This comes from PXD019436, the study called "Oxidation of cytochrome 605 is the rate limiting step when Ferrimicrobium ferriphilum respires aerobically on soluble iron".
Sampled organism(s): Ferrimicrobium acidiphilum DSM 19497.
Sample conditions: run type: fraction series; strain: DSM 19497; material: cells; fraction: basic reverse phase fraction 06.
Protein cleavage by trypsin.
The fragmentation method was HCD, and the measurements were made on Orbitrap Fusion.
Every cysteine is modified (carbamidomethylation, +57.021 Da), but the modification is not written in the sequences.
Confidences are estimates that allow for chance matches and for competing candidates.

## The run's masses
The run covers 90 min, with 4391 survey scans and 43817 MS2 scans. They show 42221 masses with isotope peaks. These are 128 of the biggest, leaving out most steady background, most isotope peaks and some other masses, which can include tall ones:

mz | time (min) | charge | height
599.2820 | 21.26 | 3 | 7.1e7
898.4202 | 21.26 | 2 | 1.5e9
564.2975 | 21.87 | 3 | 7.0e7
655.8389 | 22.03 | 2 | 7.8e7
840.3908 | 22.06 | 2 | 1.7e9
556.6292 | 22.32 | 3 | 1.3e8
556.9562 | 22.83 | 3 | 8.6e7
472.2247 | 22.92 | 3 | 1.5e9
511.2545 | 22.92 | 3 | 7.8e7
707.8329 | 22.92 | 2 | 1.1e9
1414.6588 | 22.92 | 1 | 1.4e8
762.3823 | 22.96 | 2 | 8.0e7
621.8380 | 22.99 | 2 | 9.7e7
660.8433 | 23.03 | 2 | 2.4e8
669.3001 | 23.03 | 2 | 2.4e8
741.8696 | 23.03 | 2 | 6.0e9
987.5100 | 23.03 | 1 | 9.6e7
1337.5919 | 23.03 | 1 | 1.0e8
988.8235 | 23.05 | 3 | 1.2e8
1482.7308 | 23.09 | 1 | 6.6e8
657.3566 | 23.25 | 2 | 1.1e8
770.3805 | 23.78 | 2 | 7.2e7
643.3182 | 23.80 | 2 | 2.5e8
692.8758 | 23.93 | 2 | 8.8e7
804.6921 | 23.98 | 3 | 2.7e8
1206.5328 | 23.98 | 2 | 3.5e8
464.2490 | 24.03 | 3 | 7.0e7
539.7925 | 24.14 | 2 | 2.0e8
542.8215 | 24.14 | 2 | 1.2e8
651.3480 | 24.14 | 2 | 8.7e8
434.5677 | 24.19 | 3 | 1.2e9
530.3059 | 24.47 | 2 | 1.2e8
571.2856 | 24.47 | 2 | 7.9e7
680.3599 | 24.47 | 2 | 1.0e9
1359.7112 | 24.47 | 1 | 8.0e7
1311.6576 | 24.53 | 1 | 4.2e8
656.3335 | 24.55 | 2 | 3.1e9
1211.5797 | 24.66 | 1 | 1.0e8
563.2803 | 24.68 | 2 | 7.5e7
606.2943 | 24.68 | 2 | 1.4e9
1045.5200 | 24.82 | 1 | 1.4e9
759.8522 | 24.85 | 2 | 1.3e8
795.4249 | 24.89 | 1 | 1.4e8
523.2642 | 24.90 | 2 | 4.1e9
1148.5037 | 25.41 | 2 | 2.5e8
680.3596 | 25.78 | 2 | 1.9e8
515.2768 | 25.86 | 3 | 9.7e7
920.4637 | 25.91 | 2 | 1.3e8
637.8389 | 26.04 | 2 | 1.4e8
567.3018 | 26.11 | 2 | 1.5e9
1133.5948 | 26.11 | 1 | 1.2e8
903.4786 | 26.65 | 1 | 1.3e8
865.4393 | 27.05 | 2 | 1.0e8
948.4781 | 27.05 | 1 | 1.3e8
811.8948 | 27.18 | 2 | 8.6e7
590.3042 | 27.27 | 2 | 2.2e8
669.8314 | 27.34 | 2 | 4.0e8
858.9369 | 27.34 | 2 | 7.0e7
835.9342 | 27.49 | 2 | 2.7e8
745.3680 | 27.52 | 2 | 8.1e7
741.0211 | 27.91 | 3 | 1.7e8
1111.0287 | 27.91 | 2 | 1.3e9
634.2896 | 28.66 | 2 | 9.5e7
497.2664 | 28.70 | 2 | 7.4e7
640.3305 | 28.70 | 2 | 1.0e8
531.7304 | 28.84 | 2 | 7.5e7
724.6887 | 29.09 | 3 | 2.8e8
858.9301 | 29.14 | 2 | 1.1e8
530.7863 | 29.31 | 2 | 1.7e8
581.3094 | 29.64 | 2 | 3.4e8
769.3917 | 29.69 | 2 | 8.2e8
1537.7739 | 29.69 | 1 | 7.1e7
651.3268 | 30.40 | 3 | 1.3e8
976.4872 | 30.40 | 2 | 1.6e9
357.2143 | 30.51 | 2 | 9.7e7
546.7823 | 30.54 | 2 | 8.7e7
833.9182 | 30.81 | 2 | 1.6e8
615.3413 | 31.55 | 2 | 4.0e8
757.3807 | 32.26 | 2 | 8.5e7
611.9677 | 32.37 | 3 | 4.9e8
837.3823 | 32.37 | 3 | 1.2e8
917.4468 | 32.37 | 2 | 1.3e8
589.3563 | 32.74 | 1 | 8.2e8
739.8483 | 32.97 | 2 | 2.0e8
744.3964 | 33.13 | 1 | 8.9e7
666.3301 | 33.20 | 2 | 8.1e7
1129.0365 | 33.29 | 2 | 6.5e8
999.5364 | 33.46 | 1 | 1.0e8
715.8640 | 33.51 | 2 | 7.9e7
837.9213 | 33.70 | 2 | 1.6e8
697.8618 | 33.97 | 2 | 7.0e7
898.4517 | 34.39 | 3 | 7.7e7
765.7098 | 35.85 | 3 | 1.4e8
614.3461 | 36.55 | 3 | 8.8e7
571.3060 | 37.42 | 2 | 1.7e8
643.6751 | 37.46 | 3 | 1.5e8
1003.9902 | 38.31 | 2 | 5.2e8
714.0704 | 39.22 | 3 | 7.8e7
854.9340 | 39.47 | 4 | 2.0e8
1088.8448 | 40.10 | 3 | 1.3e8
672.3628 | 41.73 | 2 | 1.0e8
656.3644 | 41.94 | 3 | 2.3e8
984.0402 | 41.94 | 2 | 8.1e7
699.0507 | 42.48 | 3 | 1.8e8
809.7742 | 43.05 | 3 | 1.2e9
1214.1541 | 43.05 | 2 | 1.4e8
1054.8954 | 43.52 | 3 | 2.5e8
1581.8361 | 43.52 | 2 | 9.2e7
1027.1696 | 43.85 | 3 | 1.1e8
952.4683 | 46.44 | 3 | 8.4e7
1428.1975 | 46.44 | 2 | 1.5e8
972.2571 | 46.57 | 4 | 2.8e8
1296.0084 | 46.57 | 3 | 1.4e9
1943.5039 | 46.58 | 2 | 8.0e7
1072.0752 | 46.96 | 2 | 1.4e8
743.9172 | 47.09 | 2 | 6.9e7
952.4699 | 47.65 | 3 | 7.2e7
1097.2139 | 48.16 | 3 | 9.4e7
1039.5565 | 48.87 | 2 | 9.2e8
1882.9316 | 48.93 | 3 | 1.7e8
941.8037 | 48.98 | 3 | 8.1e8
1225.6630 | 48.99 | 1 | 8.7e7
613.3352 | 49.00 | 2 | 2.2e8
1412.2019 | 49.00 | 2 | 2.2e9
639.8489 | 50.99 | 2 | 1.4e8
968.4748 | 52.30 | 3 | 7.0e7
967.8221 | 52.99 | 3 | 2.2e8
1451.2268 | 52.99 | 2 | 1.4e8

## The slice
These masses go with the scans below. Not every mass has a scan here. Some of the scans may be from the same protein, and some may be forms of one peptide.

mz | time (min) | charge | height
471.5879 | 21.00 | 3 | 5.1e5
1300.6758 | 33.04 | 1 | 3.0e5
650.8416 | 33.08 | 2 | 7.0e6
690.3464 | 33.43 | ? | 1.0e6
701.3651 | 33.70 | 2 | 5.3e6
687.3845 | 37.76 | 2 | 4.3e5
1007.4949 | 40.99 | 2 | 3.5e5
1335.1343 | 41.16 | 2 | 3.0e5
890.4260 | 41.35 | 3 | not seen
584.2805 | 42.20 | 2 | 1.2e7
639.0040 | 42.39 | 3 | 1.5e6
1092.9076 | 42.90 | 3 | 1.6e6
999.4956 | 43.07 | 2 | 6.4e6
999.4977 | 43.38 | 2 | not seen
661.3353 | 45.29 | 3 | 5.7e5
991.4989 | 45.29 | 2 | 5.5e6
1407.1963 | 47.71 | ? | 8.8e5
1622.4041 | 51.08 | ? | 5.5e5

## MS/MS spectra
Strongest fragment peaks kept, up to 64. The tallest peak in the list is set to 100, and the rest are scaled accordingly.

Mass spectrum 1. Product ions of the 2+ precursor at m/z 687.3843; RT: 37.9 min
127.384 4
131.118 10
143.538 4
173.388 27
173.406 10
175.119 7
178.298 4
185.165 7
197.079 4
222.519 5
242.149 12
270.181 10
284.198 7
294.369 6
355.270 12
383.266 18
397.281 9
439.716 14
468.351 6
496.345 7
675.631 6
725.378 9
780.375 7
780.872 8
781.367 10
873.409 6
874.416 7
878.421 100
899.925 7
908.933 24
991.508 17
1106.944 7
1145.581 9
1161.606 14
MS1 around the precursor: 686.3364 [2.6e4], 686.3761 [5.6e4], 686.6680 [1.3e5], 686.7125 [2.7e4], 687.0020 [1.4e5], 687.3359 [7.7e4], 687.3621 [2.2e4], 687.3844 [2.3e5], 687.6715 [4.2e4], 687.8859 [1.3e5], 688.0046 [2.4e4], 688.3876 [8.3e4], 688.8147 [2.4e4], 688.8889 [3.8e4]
Interpretation: VLGLLPTGGYMPR (confident)
Protein: Glutathione import ATP-binding protein GsiA (gsiA2, A0A0D8FYC1)
Fragment annotation:
* 878.421 = y8
* 383.266 = b4
* 991.508 = y9
* 1161.606 = y11
* 439.716 = y8^2
* 355.270 = a4
* 270.181 = b3
* 781.367 = y7
* 397.281 = internal LGLL
* 496.345 = b5
* 284.198 = internal LGL
* 185.165 = a2
* 175.119 = y1

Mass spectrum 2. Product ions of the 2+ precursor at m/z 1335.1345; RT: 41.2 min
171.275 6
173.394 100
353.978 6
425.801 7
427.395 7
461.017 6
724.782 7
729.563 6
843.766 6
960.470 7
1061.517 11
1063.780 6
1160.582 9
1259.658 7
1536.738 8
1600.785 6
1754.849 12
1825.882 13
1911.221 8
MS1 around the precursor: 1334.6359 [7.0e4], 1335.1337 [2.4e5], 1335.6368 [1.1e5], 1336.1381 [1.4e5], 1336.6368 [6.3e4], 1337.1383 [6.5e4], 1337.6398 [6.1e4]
Interpretation: AEQLSDSIAAM[Oxidation]NYVVTDELDAELR (fairly confident)
Protein: L-glyceraldehyde 3-phosphate reductase (gpr3, A0A0D8FSN1)
Fragment annotation:
* 1825.882 = y16
* 1754.849 = y15
* 1061.517 = y9
* 1160.582 = y10
* 1536.738 = y13
* 960.470 = y8
* 1259.658 = y11

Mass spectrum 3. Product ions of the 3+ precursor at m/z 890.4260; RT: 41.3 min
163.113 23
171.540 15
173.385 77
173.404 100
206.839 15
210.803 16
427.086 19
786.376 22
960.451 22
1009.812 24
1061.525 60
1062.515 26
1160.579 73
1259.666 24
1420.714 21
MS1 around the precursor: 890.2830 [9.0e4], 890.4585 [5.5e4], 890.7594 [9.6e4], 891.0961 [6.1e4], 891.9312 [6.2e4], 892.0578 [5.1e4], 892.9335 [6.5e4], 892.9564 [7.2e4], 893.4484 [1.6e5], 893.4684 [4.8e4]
Same neutral mass as scan 2, at another charge and at about the same time. Recurring here: that scan's y8, y9, y10 and y11.
Interpretation: AEQLSDSIAAM[Oxidation]NYVVTDELDAELR (tentative)
Protein: L-glyceraldehyde 3-phosphate reductase (gpr3, A0A0D8FSN1), if the peptide is right
Fragment annotation:
* 1160.579 = y10
* 1061.525 = y9
* 1062.515 = y19-NH3^2
* 1259.666 = y11
* 960.451 = y8

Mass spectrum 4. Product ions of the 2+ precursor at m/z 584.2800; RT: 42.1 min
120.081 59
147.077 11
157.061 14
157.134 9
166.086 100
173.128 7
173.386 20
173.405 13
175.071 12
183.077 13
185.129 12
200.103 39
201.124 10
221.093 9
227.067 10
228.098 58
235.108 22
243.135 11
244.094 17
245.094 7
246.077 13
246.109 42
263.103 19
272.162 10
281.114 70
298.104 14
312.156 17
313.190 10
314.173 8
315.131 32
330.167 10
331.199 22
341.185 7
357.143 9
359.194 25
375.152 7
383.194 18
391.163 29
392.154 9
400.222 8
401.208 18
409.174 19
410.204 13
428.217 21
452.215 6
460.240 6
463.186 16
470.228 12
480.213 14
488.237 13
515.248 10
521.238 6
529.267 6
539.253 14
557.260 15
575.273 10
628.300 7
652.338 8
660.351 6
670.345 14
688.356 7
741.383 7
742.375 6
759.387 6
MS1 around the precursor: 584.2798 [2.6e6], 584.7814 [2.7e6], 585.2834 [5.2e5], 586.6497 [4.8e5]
Interpretation: none found

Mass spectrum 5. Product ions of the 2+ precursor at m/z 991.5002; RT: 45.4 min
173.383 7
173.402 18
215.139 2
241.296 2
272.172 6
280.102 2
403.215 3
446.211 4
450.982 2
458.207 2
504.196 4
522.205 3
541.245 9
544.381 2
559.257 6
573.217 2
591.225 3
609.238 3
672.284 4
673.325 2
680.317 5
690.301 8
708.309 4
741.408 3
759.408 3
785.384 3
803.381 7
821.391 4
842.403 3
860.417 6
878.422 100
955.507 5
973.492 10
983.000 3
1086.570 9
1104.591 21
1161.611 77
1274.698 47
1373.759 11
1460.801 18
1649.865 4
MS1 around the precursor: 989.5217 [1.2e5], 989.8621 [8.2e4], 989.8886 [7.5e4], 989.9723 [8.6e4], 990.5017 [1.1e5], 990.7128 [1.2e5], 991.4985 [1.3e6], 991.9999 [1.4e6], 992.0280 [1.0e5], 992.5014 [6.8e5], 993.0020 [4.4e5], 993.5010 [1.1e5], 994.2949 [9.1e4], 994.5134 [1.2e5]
Relative to scan 1, the neutral mass is about 608.23 Da heavier. Shared peaks include scan 1's y11. Moved by the same mass: that scan's b3 to 878.422 (b9 here), b5 to 1104.591 (b11 here).
Interpretation: TMTGMSVLGLLPTGGYMPR (confident)
Protein: Glutathione import ATP-binding protein GsiA (gsiA2, A0A0D8FYC1)
Fragment annotation:
* 878.422 = b9
* 1161.611 = y11
* 1274.698 = y12
* 1104.591 = b11
* 1460.801 = y14
* 1373.759 = y13
* 973.492 = b10-H2O
* 1086.570 = b11-H2O
* 690.301 = b7-H2O
* 803.381 = b8-H2O
* 860.417 = b9-H2O
* 272.172 = y2
* 680.317 = y6
* 708.309 = b7
* 504.196 = b5-H2O
* 821.391 = b8
* 403.215 = y3
* 591.225 = b6-H2O
* 983.000 = parent-NH3^2
* 609.238 = b6
* 522.205 = b5

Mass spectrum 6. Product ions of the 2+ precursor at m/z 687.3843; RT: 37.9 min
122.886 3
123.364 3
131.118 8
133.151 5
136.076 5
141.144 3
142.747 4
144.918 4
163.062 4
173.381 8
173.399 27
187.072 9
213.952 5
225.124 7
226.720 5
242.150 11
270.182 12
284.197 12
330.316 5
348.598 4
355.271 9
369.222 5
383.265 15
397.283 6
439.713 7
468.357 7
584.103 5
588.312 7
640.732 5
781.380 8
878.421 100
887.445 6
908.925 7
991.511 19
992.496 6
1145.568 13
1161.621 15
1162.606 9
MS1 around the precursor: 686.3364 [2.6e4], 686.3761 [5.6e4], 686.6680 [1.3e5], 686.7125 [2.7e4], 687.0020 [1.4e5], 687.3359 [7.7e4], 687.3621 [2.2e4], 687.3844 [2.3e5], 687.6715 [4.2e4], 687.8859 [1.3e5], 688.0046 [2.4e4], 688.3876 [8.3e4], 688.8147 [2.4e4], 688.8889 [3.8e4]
Same precursor as scan 1 and at about the same time. Recurring here: scan 1's b3, b4, y7, y8, y8^2, y9 and y11.
Interpretation: VLGLLPTGGYMPR (fairly confident)
Protein: Glutathione import ATP-binding protein GsiA (gsiA2, A0A0D8FYC1)
Fragment annotation:
* 878.421 = y8
* 991.511 = y9
* 383.265 = b4
* 1161.621 = y11
* 270.182 = b3
* 284.197 = internal LGL
* 355.271 = a4
* 781.380 = y7
* 439.713 = y8^2
* 397.283 = internal LGLL
* 136.076 = immonium Y

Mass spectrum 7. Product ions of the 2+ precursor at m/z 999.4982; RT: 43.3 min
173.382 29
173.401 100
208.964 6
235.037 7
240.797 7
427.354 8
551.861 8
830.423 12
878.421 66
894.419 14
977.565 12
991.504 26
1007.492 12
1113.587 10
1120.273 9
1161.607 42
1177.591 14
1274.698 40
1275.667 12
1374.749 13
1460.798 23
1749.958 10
Relative to scan 5, this peptide measures about 16.00 Da heavier. Recurring here: that scan's y11, y12 and y14.
Interpretation: TMTGM[Oxidation]SVLGLLPTGGYMPR (tentative); else TM[Oxidation]TGMSVLGLLPTGGYMPR (doubtful)
Same sequence; the site is what is uncertain.
Protein: Glutathione import ATP-binding protein GsiA (gsiA2, A0A0D8FYC1)
Fragment annotation (first sequence):
* 878.421 = y8
* 1161.607 = y11
* 1274.698 = y12
* 991.504 = y9
* 1460.798 = y14
* 1007.492 = b10

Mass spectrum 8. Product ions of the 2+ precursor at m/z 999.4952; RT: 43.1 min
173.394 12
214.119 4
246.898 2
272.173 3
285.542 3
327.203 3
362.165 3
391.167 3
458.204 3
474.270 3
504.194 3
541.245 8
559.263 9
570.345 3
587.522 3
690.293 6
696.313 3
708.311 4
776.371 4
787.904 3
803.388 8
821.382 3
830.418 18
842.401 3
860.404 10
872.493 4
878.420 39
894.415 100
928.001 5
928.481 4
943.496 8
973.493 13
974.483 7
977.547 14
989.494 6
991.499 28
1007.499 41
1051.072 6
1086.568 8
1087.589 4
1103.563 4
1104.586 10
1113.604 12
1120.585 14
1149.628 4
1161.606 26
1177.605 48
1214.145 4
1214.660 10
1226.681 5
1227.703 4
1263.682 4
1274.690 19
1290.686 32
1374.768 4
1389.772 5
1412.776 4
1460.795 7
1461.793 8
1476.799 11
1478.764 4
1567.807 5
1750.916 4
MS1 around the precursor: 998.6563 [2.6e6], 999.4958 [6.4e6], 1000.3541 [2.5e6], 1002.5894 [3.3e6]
Compared with scan 5, the neutral mass is about 15.99 Da heavier. The peaks in common include scan 5's b7, b8, b9, b11 and y2. Shifted by that mass: scan 5's y6 to 696.313, y11 to 1177.605, y12 to 1290.686, y13 to 1389.772, y14 to 1476.799.
Interpretation: TMTGMSVLGLLPTGGYM[Oxidation]PR (confident)
Protein: Glutathione import ATP-binding protein GsiA (gsiA2, A0A0D8FYC1)
Fragment annotation:
* 894.415 = y8
* 1177.605 = y11
* 1007.499 = y9
* 878.420 = b9
* 1290.686 = y12
* 991.499 = b10
* 830.418 = y8-CH4SO
* 1120.585 = y10
* 973.493 = b10-H2O
* 1113.604 = y11-CH4SO
* 1476.799 = y14
* 1104.586 = b11
* 860.404 = b9-H2O
* 803.388 = b8-H2O
* 1086.568 = b11-H2O
* 989.494 = y9-H2O
* 690.293 = b7-H2O
* 1389.772 = y13
* 708.311 = b7
* 1103.563 = y10-NH3
* 504.194 = b5-H2O
* 272.173 = y2
* 696.313 = y6
* 821.382 = b8
* 391.167 = b4

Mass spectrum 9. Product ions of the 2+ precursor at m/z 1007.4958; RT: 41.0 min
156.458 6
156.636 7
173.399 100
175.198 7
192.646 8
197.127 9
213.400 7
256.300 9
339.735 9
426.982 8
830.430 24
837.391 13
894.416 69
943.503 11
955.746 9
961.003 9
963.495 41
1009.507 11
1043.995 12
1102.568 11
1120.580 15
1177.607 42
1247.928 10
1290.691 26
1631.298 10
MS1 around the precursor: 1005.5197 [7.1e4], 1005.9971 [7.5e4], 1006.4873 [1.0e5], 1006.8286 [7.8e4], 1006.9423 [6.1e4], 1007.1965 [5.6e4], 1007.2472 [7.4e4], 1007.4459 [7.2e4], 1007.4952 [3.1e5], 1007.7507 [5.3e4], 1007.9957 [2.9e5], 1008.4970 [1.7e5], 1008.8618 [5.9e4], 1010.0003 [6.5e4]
Interpretation: TMTGM[Oxidation]SVLGLLPTGGYM[Oxidation]PR (doubtful); else TM[Oxidation]TGMSVLGLLPTGGYM[Oxidation]PR (doubtful)
Same sequence; the site is what is uncertain.
Protein: Glutathione import ATP-binding protein GsiA (gsiA2, A0A0D8FYC1), if the peptide is right
Fragment annotation (first sequence):
* 894.416 = b9
* 1177.607 = y11
* 1290.691 = y12
* 1120.580 = b11
* 837.391 = b8
* 1102.568 = b11-H2O
* 943.503 = y9-CH4SO

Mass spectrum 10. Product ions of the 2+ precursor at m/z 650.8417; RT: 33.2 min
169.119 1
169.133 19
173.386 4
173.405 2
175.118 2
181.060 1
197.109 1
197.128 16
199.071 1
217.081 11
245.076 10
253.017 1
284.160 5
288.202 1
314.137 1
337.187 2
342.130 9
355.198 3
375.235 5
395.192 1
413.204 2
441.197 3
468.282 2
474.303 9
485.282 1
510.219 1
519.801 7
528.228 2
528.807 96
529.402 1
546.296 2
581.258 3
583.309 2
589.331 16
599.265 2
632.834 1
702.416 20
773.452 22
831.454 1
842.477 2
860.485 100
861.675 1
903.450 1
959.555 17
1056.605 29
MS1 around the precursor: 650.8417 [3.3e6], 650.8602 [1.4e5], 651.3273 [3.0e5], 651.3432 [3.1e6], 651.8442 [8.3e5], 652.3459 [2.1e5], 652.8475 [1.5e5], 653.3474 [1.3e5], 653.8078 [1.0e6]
Interpretation: DEPVSALDVSIR (confident)
Protein: Glutathione import ATP-binding protein GsiA (gsiA2, A0A0D8FYC1)
Fragment annotation:
* 860.485 = y8
* 528.807 = y10^2
* 1056.605 = y10
* 773.452 = y7
* 702.416 = y6
* 169.133 = internal PV-CO
* 959.555 = y9
* 197.128 = internal PV
* 589.331 = y5
* 217.081 = a2
* 245.076 = b2
* 342.130 = b3
* 474.303 = y4
* 519.801 = y10-H2O^2
* 375.235 = y3
* 284.160 = internal PVS
* 441.197 = b4
* 355.198 = internal PVSA
* 581.258 = b6-H2O
* 583.309 = internal PVSALD
* 599.265 = b6
* 842.477 = y8-H2O
* 413.204 = a4
* 468.282 = internal PVSAL
* 528.228 = b5
* 175.118 = y1
* 314.137 = a3
* 288.202 = y2
* 510.219 = b5-H2O

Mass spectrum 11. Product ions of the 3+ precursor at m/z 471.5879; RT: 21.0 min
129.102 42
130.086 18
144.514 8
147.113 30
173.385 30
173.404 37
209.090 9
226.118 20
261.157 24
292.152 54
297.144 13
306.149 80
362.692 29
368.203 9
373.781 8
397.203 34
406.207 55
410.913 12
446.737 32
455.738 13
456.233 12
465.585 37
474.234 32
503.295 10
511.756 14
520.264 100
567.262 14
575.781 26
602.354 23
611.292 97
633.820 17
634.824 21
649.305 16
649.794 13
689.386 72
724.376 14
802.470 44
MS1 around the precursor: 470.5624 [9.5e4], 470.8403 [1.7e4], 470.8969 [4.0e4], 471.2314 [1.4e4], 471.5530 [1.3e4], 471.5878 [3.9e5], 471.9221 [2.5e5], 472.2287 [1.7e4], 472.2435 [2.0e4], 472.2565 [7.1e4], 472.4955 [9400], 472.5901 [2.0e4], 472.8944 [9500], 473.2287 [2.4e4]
Interpretation: RDTTHLSVELNK (confident)
Protein: DsrE/DsrF-like family protein (FEAC_02130, A0A0D8FXH7)
Fragment annotation:
* 520.264 = b9^2
* 611.292 = b5
* 306.149 = b5^2
* 689.386 = y6
* 406.207 = b7^2
* 802.470 = y7
* 129.102 = y1-H2O
* 465.585 = parent-H2O^3
* 397.203 = b7-H2O^2
* 446.737 = b8-H2O^2
* 474.234 = b4
* 147.113 = y1
* 362.692 = b6^2
* 261.157 = y2
* 602.354 = y5
* 130.086 = y1-NH3
* 724.376 = b6
* 455.738 = b8^2
* 297.144 = b5-H2O^2

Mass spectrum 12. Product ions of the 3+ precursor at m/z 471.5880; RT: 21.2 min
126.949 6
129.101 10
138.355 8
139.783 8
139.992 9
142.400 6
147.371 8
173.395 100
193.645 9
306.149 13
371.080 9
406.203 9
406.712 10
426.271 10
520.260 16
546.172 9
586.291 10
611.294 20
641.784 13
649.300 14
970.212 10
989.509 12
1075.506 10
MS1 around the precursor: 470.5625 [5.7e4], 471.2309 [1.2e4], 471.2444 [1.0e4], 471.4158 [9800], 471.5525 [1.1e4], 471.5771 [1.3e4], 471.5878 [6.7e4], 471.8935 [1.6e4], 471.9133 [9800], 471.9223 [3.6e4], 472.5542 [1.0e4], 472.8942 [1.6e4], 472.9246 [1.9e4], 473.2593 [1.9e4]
The same precursor as scan 11 and at about the same time. Recurring here: scan 11's b5, b5^2, b7^2 and b9^2.
Interpretation: RDTTHLSVELNK (fairly confident)
Protein: DsrE/DsrF-like family protein (FEAC_02130, A0A0D8FXH7)
Fragment annotation:
* 611.294 = b5
* 520.260 = b9^2
* 306.149 = b5^2
* 129.101 = y1-H2O
* 406.203 = b7^2

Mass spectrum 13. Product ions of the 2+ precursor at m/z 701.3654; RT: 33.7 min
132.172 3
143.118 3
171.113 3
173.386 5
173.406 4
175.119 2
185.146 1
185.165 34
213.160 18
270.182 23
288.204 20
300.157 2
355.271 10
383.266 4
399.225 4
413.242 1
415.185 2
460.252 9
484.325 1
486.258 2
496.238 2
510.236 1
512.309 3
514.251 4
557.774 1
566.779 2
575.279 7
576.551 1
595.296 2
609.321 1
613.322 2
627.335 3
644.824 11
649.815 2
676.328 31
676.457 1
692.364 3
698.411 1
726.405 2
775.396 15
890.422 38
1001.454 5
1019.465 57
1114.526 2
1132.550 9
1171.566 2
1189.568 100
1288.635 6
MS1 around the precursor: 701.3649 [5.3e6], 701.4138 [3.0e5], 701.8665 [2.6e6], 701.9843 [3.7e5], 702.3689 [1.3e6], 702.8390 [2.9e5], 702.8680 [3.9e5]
Interpretation: IVGLEDVTDGDIR (confident)
Protein: Glutathione import ATP-binding protein GsiA (gsiA2, A0A0D8FYC1)
Fragment annotation:
* 1189.568 = y11
* 1019.465 = y9
* 890.422 = y8
* 185.165 = a2
* 676.328 = y6
* 270.182 = b3
* 288.204 = y2
* 213.160 = b2
* 775.396 = y7
* 644.824 = y12^2
* 355.271 = a4
* 1132.550 = y10
* 460.252 = y4
* 575.279 = y5
* 1288.635 = y12
* 1001.454 = y9-H2O
* 383.266 = b4
* 399.225 = internal VGLE
* 627.335 = b6
* 512.309 = b5
* 171.113 = internal GL
* 143.118 = internal GL-CO
* 692.364 = parent-H2O^2
* 300.157 = internal GLE
* 415.185 = internal GLED
* 1171.566 = y11-H2O
* 175.119 = y1
* 726.405 = b7
* 566.779 = y10^2
* 1114.526 = b11
* 609.321 = b6-H2O
* 698.411 = a7
* 510.236 = y9^2
* 557.774 = y10-H2O^2

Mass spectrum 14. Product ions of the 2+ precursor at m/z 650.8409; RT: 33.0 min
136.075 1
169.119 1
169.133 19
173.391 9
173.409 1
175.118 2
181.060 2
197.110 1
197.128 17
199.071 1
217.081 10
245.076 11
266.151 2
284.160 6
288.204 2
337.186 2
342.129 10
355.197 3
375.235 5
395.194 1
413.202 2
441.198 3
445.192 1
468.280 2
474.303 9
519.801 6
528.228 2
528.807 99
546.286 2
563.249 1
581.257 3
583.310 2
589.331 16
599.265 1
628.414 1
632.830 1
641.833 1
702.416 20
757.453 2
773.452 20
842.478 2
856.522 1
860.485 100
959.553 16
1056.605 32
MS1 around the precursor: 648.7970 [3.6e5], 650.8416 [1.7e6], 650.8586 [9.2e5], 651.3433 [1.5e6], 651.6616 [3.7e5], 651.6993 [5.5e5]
Same precursor as scan 10 and at about the same time. Shared peaks include scan 10's y4, y5, y6, y7, y8, y9, y10 and y10^2.
Interpretation: DEPVSALDVSIR (confident)
Protein: Glutathione import ATP-binding protein GsiA (gsiA2, A0A0D8FYC1)
Fragment annotation:
* 860.485 = y8
* 528.807 = y10^2
* 1056.605 = y10
* 773.452 = y7
* 702.416 = y6
* 169.133 = internal PV-CO
* 197.128 = internal PV
* 959.553 = y9
* 589.331 = y5
* 245.076 = b2
* 217.081 = a2
* 342.129 = b3
* 474.303 = y4
* 284.160 = internal PVS
* 519.801 = y10-H2O^2
* 375.235 = y3
* 355.197 = internal PVSA
* 581.257 = b6-H2O
* 441.198 = b4
* 468.280 = internal PVSAL
* 175.118 = y1
* 583.310 = internal PVSALD
* 413.202 = a4
* 842.478 = y8-H2O
* 288.204 = y2
* 266.151 = internal PVS-H2O
* 528.228 = b5
* 599.265 = b6
* 641.833 = parent-H2O^2

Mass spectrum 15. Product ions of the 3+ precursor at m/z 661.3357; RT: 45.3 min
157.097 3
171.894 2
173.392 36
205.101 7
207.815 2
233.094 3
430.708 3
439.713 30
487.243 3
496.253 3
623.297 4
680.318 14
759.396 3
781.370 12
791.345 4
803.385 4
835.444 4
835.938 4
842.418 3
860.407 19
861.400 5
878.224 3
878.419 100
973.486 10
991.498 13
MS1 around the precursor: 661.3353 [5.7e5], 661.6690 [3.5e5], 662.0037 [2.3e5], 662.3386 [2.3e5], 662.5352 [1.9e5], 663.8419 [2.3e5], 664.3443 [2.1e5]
Against scan 8, this peptide measures about 15.99 Da lighter. Recurring here: that scan's b9 and b10. Moved by the same mass: that scan's y6 to 680.318.
Interpretation: TMTGMSVLGLLPTGGYMPR (fairly confident)
Protein: Glutathione import ATP-binding protein GsiA (gsiA2, A0A0D8FYC1)
Fragment annotation:
* 878.419 = b9
* 439.713 = y8^2
* 860.407 = b9-H2O
* 680.318 = y6
* 991.498 = b10
* 781.370 = y7
* 973.486 = b10-H2O
* 205.101 = a2
* 861.400 = y8-NH3
* 623.297 = y5
* 803.385 = b8-H2O
* 430.708 = y8-H2O^2
* 233.094 = b2
* 496.253 = y9^2
* 487.243 = y9-H2O^2

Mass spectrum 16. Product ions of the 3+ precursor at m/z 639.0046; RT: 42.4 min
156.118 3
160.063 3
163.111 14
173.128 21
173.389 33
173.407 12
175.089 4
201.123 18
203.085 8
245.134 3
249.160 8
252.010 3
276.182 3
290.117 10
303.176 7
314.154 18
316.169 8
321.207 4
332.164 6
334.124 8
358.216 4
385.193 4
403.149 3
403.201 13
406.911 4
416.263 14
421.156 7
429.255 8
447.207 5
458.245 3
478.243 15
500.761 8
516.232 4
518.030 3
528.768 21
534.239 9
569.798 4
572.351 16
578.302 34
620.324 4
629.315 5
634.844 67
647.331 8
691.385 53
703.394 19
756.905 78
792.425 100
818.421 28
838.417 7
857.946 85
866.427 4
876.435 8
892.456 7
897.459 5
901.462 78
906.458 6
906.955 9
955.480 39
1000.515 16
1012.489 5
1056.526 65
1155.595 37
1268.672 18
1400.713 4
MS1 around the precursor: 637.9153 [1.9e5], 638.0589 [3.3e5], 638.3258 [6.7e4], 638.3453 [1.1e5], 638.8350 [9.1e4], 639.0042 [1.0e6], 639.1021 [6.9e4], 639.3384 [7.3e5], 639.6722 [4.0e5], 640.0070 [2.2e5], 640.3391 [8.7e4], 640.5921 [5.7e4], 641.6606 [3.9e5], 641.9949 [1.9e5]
Interpretation: LSMAMILVTHDMGVIAGR (confident)
Protein: Glutathione import ATP-binding protein GsiA (gsiA2, A0A0D8FYC1)
Fragment annotation:
* 792.425 = y15^2
* 857.946 = y16^2
* 901.462 = y17^2
* 756.905 = y14^2
* 634.844 = y12^2
* 1056.526 = y10
* 691.385 = y13^2
* 955.480 = y9
* 1155.595 = y11
* 578.302 = y11^2
* 818.421 = y8
* 528.768 = y10^2
* 173.128 = a2
* 703.394 = y7
* 201.123 = b2
* 314.154 = b3-H2O
* 1268.672 = y12
* 572.351 = y6
* 478.243 = y9^2
* 416.263 = y4
* 403.201 = b4
* 290.117 = internal SMA
* 534.239 = b5
* 316.169 = internal AMI
* 334.124 = internal MAM
* 203.085 = internal MA
* 429.255 = internal AMIL
* 647.331 = b6
* 892.456 = y17-H2O^2
* 421.156 = internal SMAM
* 303.176 = y3
* 332.164 = b3
* 447.207 = internal MAMI
* 629.315 = b6-H2O
* 385.193 = b4-H2O
* 175.089 = internal MA-CO
* 358.216 = internal MIL
* 516.232 = b5-H2O
* 245.134 = internal MI

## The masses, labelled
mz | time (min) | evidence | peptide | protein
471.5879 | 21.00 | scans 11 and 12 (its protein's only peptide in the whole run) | RDTTHLSVELNK | DsrE/DsrF-like family protein (A0A0D8FXH7) (rests on one peptide)
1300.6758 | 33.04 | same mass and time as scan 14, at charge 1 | DEPVSALDVSIR | gsiA2
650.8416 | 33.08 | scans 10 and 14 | DEPVSALDVSIR | gsiA2
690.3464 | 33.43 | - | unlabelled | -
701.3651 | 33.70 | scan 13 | IVGLEDVTDGDIR | gsiA2
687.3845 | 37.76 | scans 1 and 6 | VLGLLPTGGYMPR | gsiA2
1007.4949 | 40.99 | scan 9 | TMTGM[Oxidation]SVLGLLPTGGYM[Oxidation]PR (only a guess) | gsiA2, if the peptide is right
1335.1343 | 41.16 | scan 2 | AEQLSDSIAAM[Oxidation]NYVVTDELDAELR | gpr3
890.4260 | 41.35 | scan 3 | AEQLSDSIAAM[Oxidation]NYVVTDELDAELR (uncertain) | gpr3, if the peptide is right
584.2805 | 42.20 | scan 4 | unlabelled | -
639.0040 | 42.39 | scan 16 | LSMAMILVTHDMGVIAGR | gsiA2
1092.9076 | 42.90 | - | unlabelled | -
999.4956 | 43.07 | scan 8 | TMTGMSVLGLLPTGGYM[Oxidation]PR | gsiA2
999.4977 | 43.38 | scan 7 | TMTGM[Oxidation]SVLGLLPTGGYMPR (site uncertain) | gsiA2
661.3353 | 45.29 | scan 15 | TMTGMSVLGLLPTGGYMPR | gsiA2
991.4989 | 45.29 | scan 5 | TMTGMSVLGLLPTGGYMPR | gsiA2
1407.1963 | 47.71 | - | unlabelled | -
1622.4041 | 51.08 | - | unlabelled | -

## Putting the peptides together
- Scans 1, 5, 6, 7, 8, 10, 13, 14, 15 and 16: 5 peptides of Glutathione import ATP-binding protein GsiA (gsiA2, A0A0D8FYC1). These scans cover residues 47-65, 203-220, 404-416 and 522-533 of its 679 residues. Scan 9 may belong here too.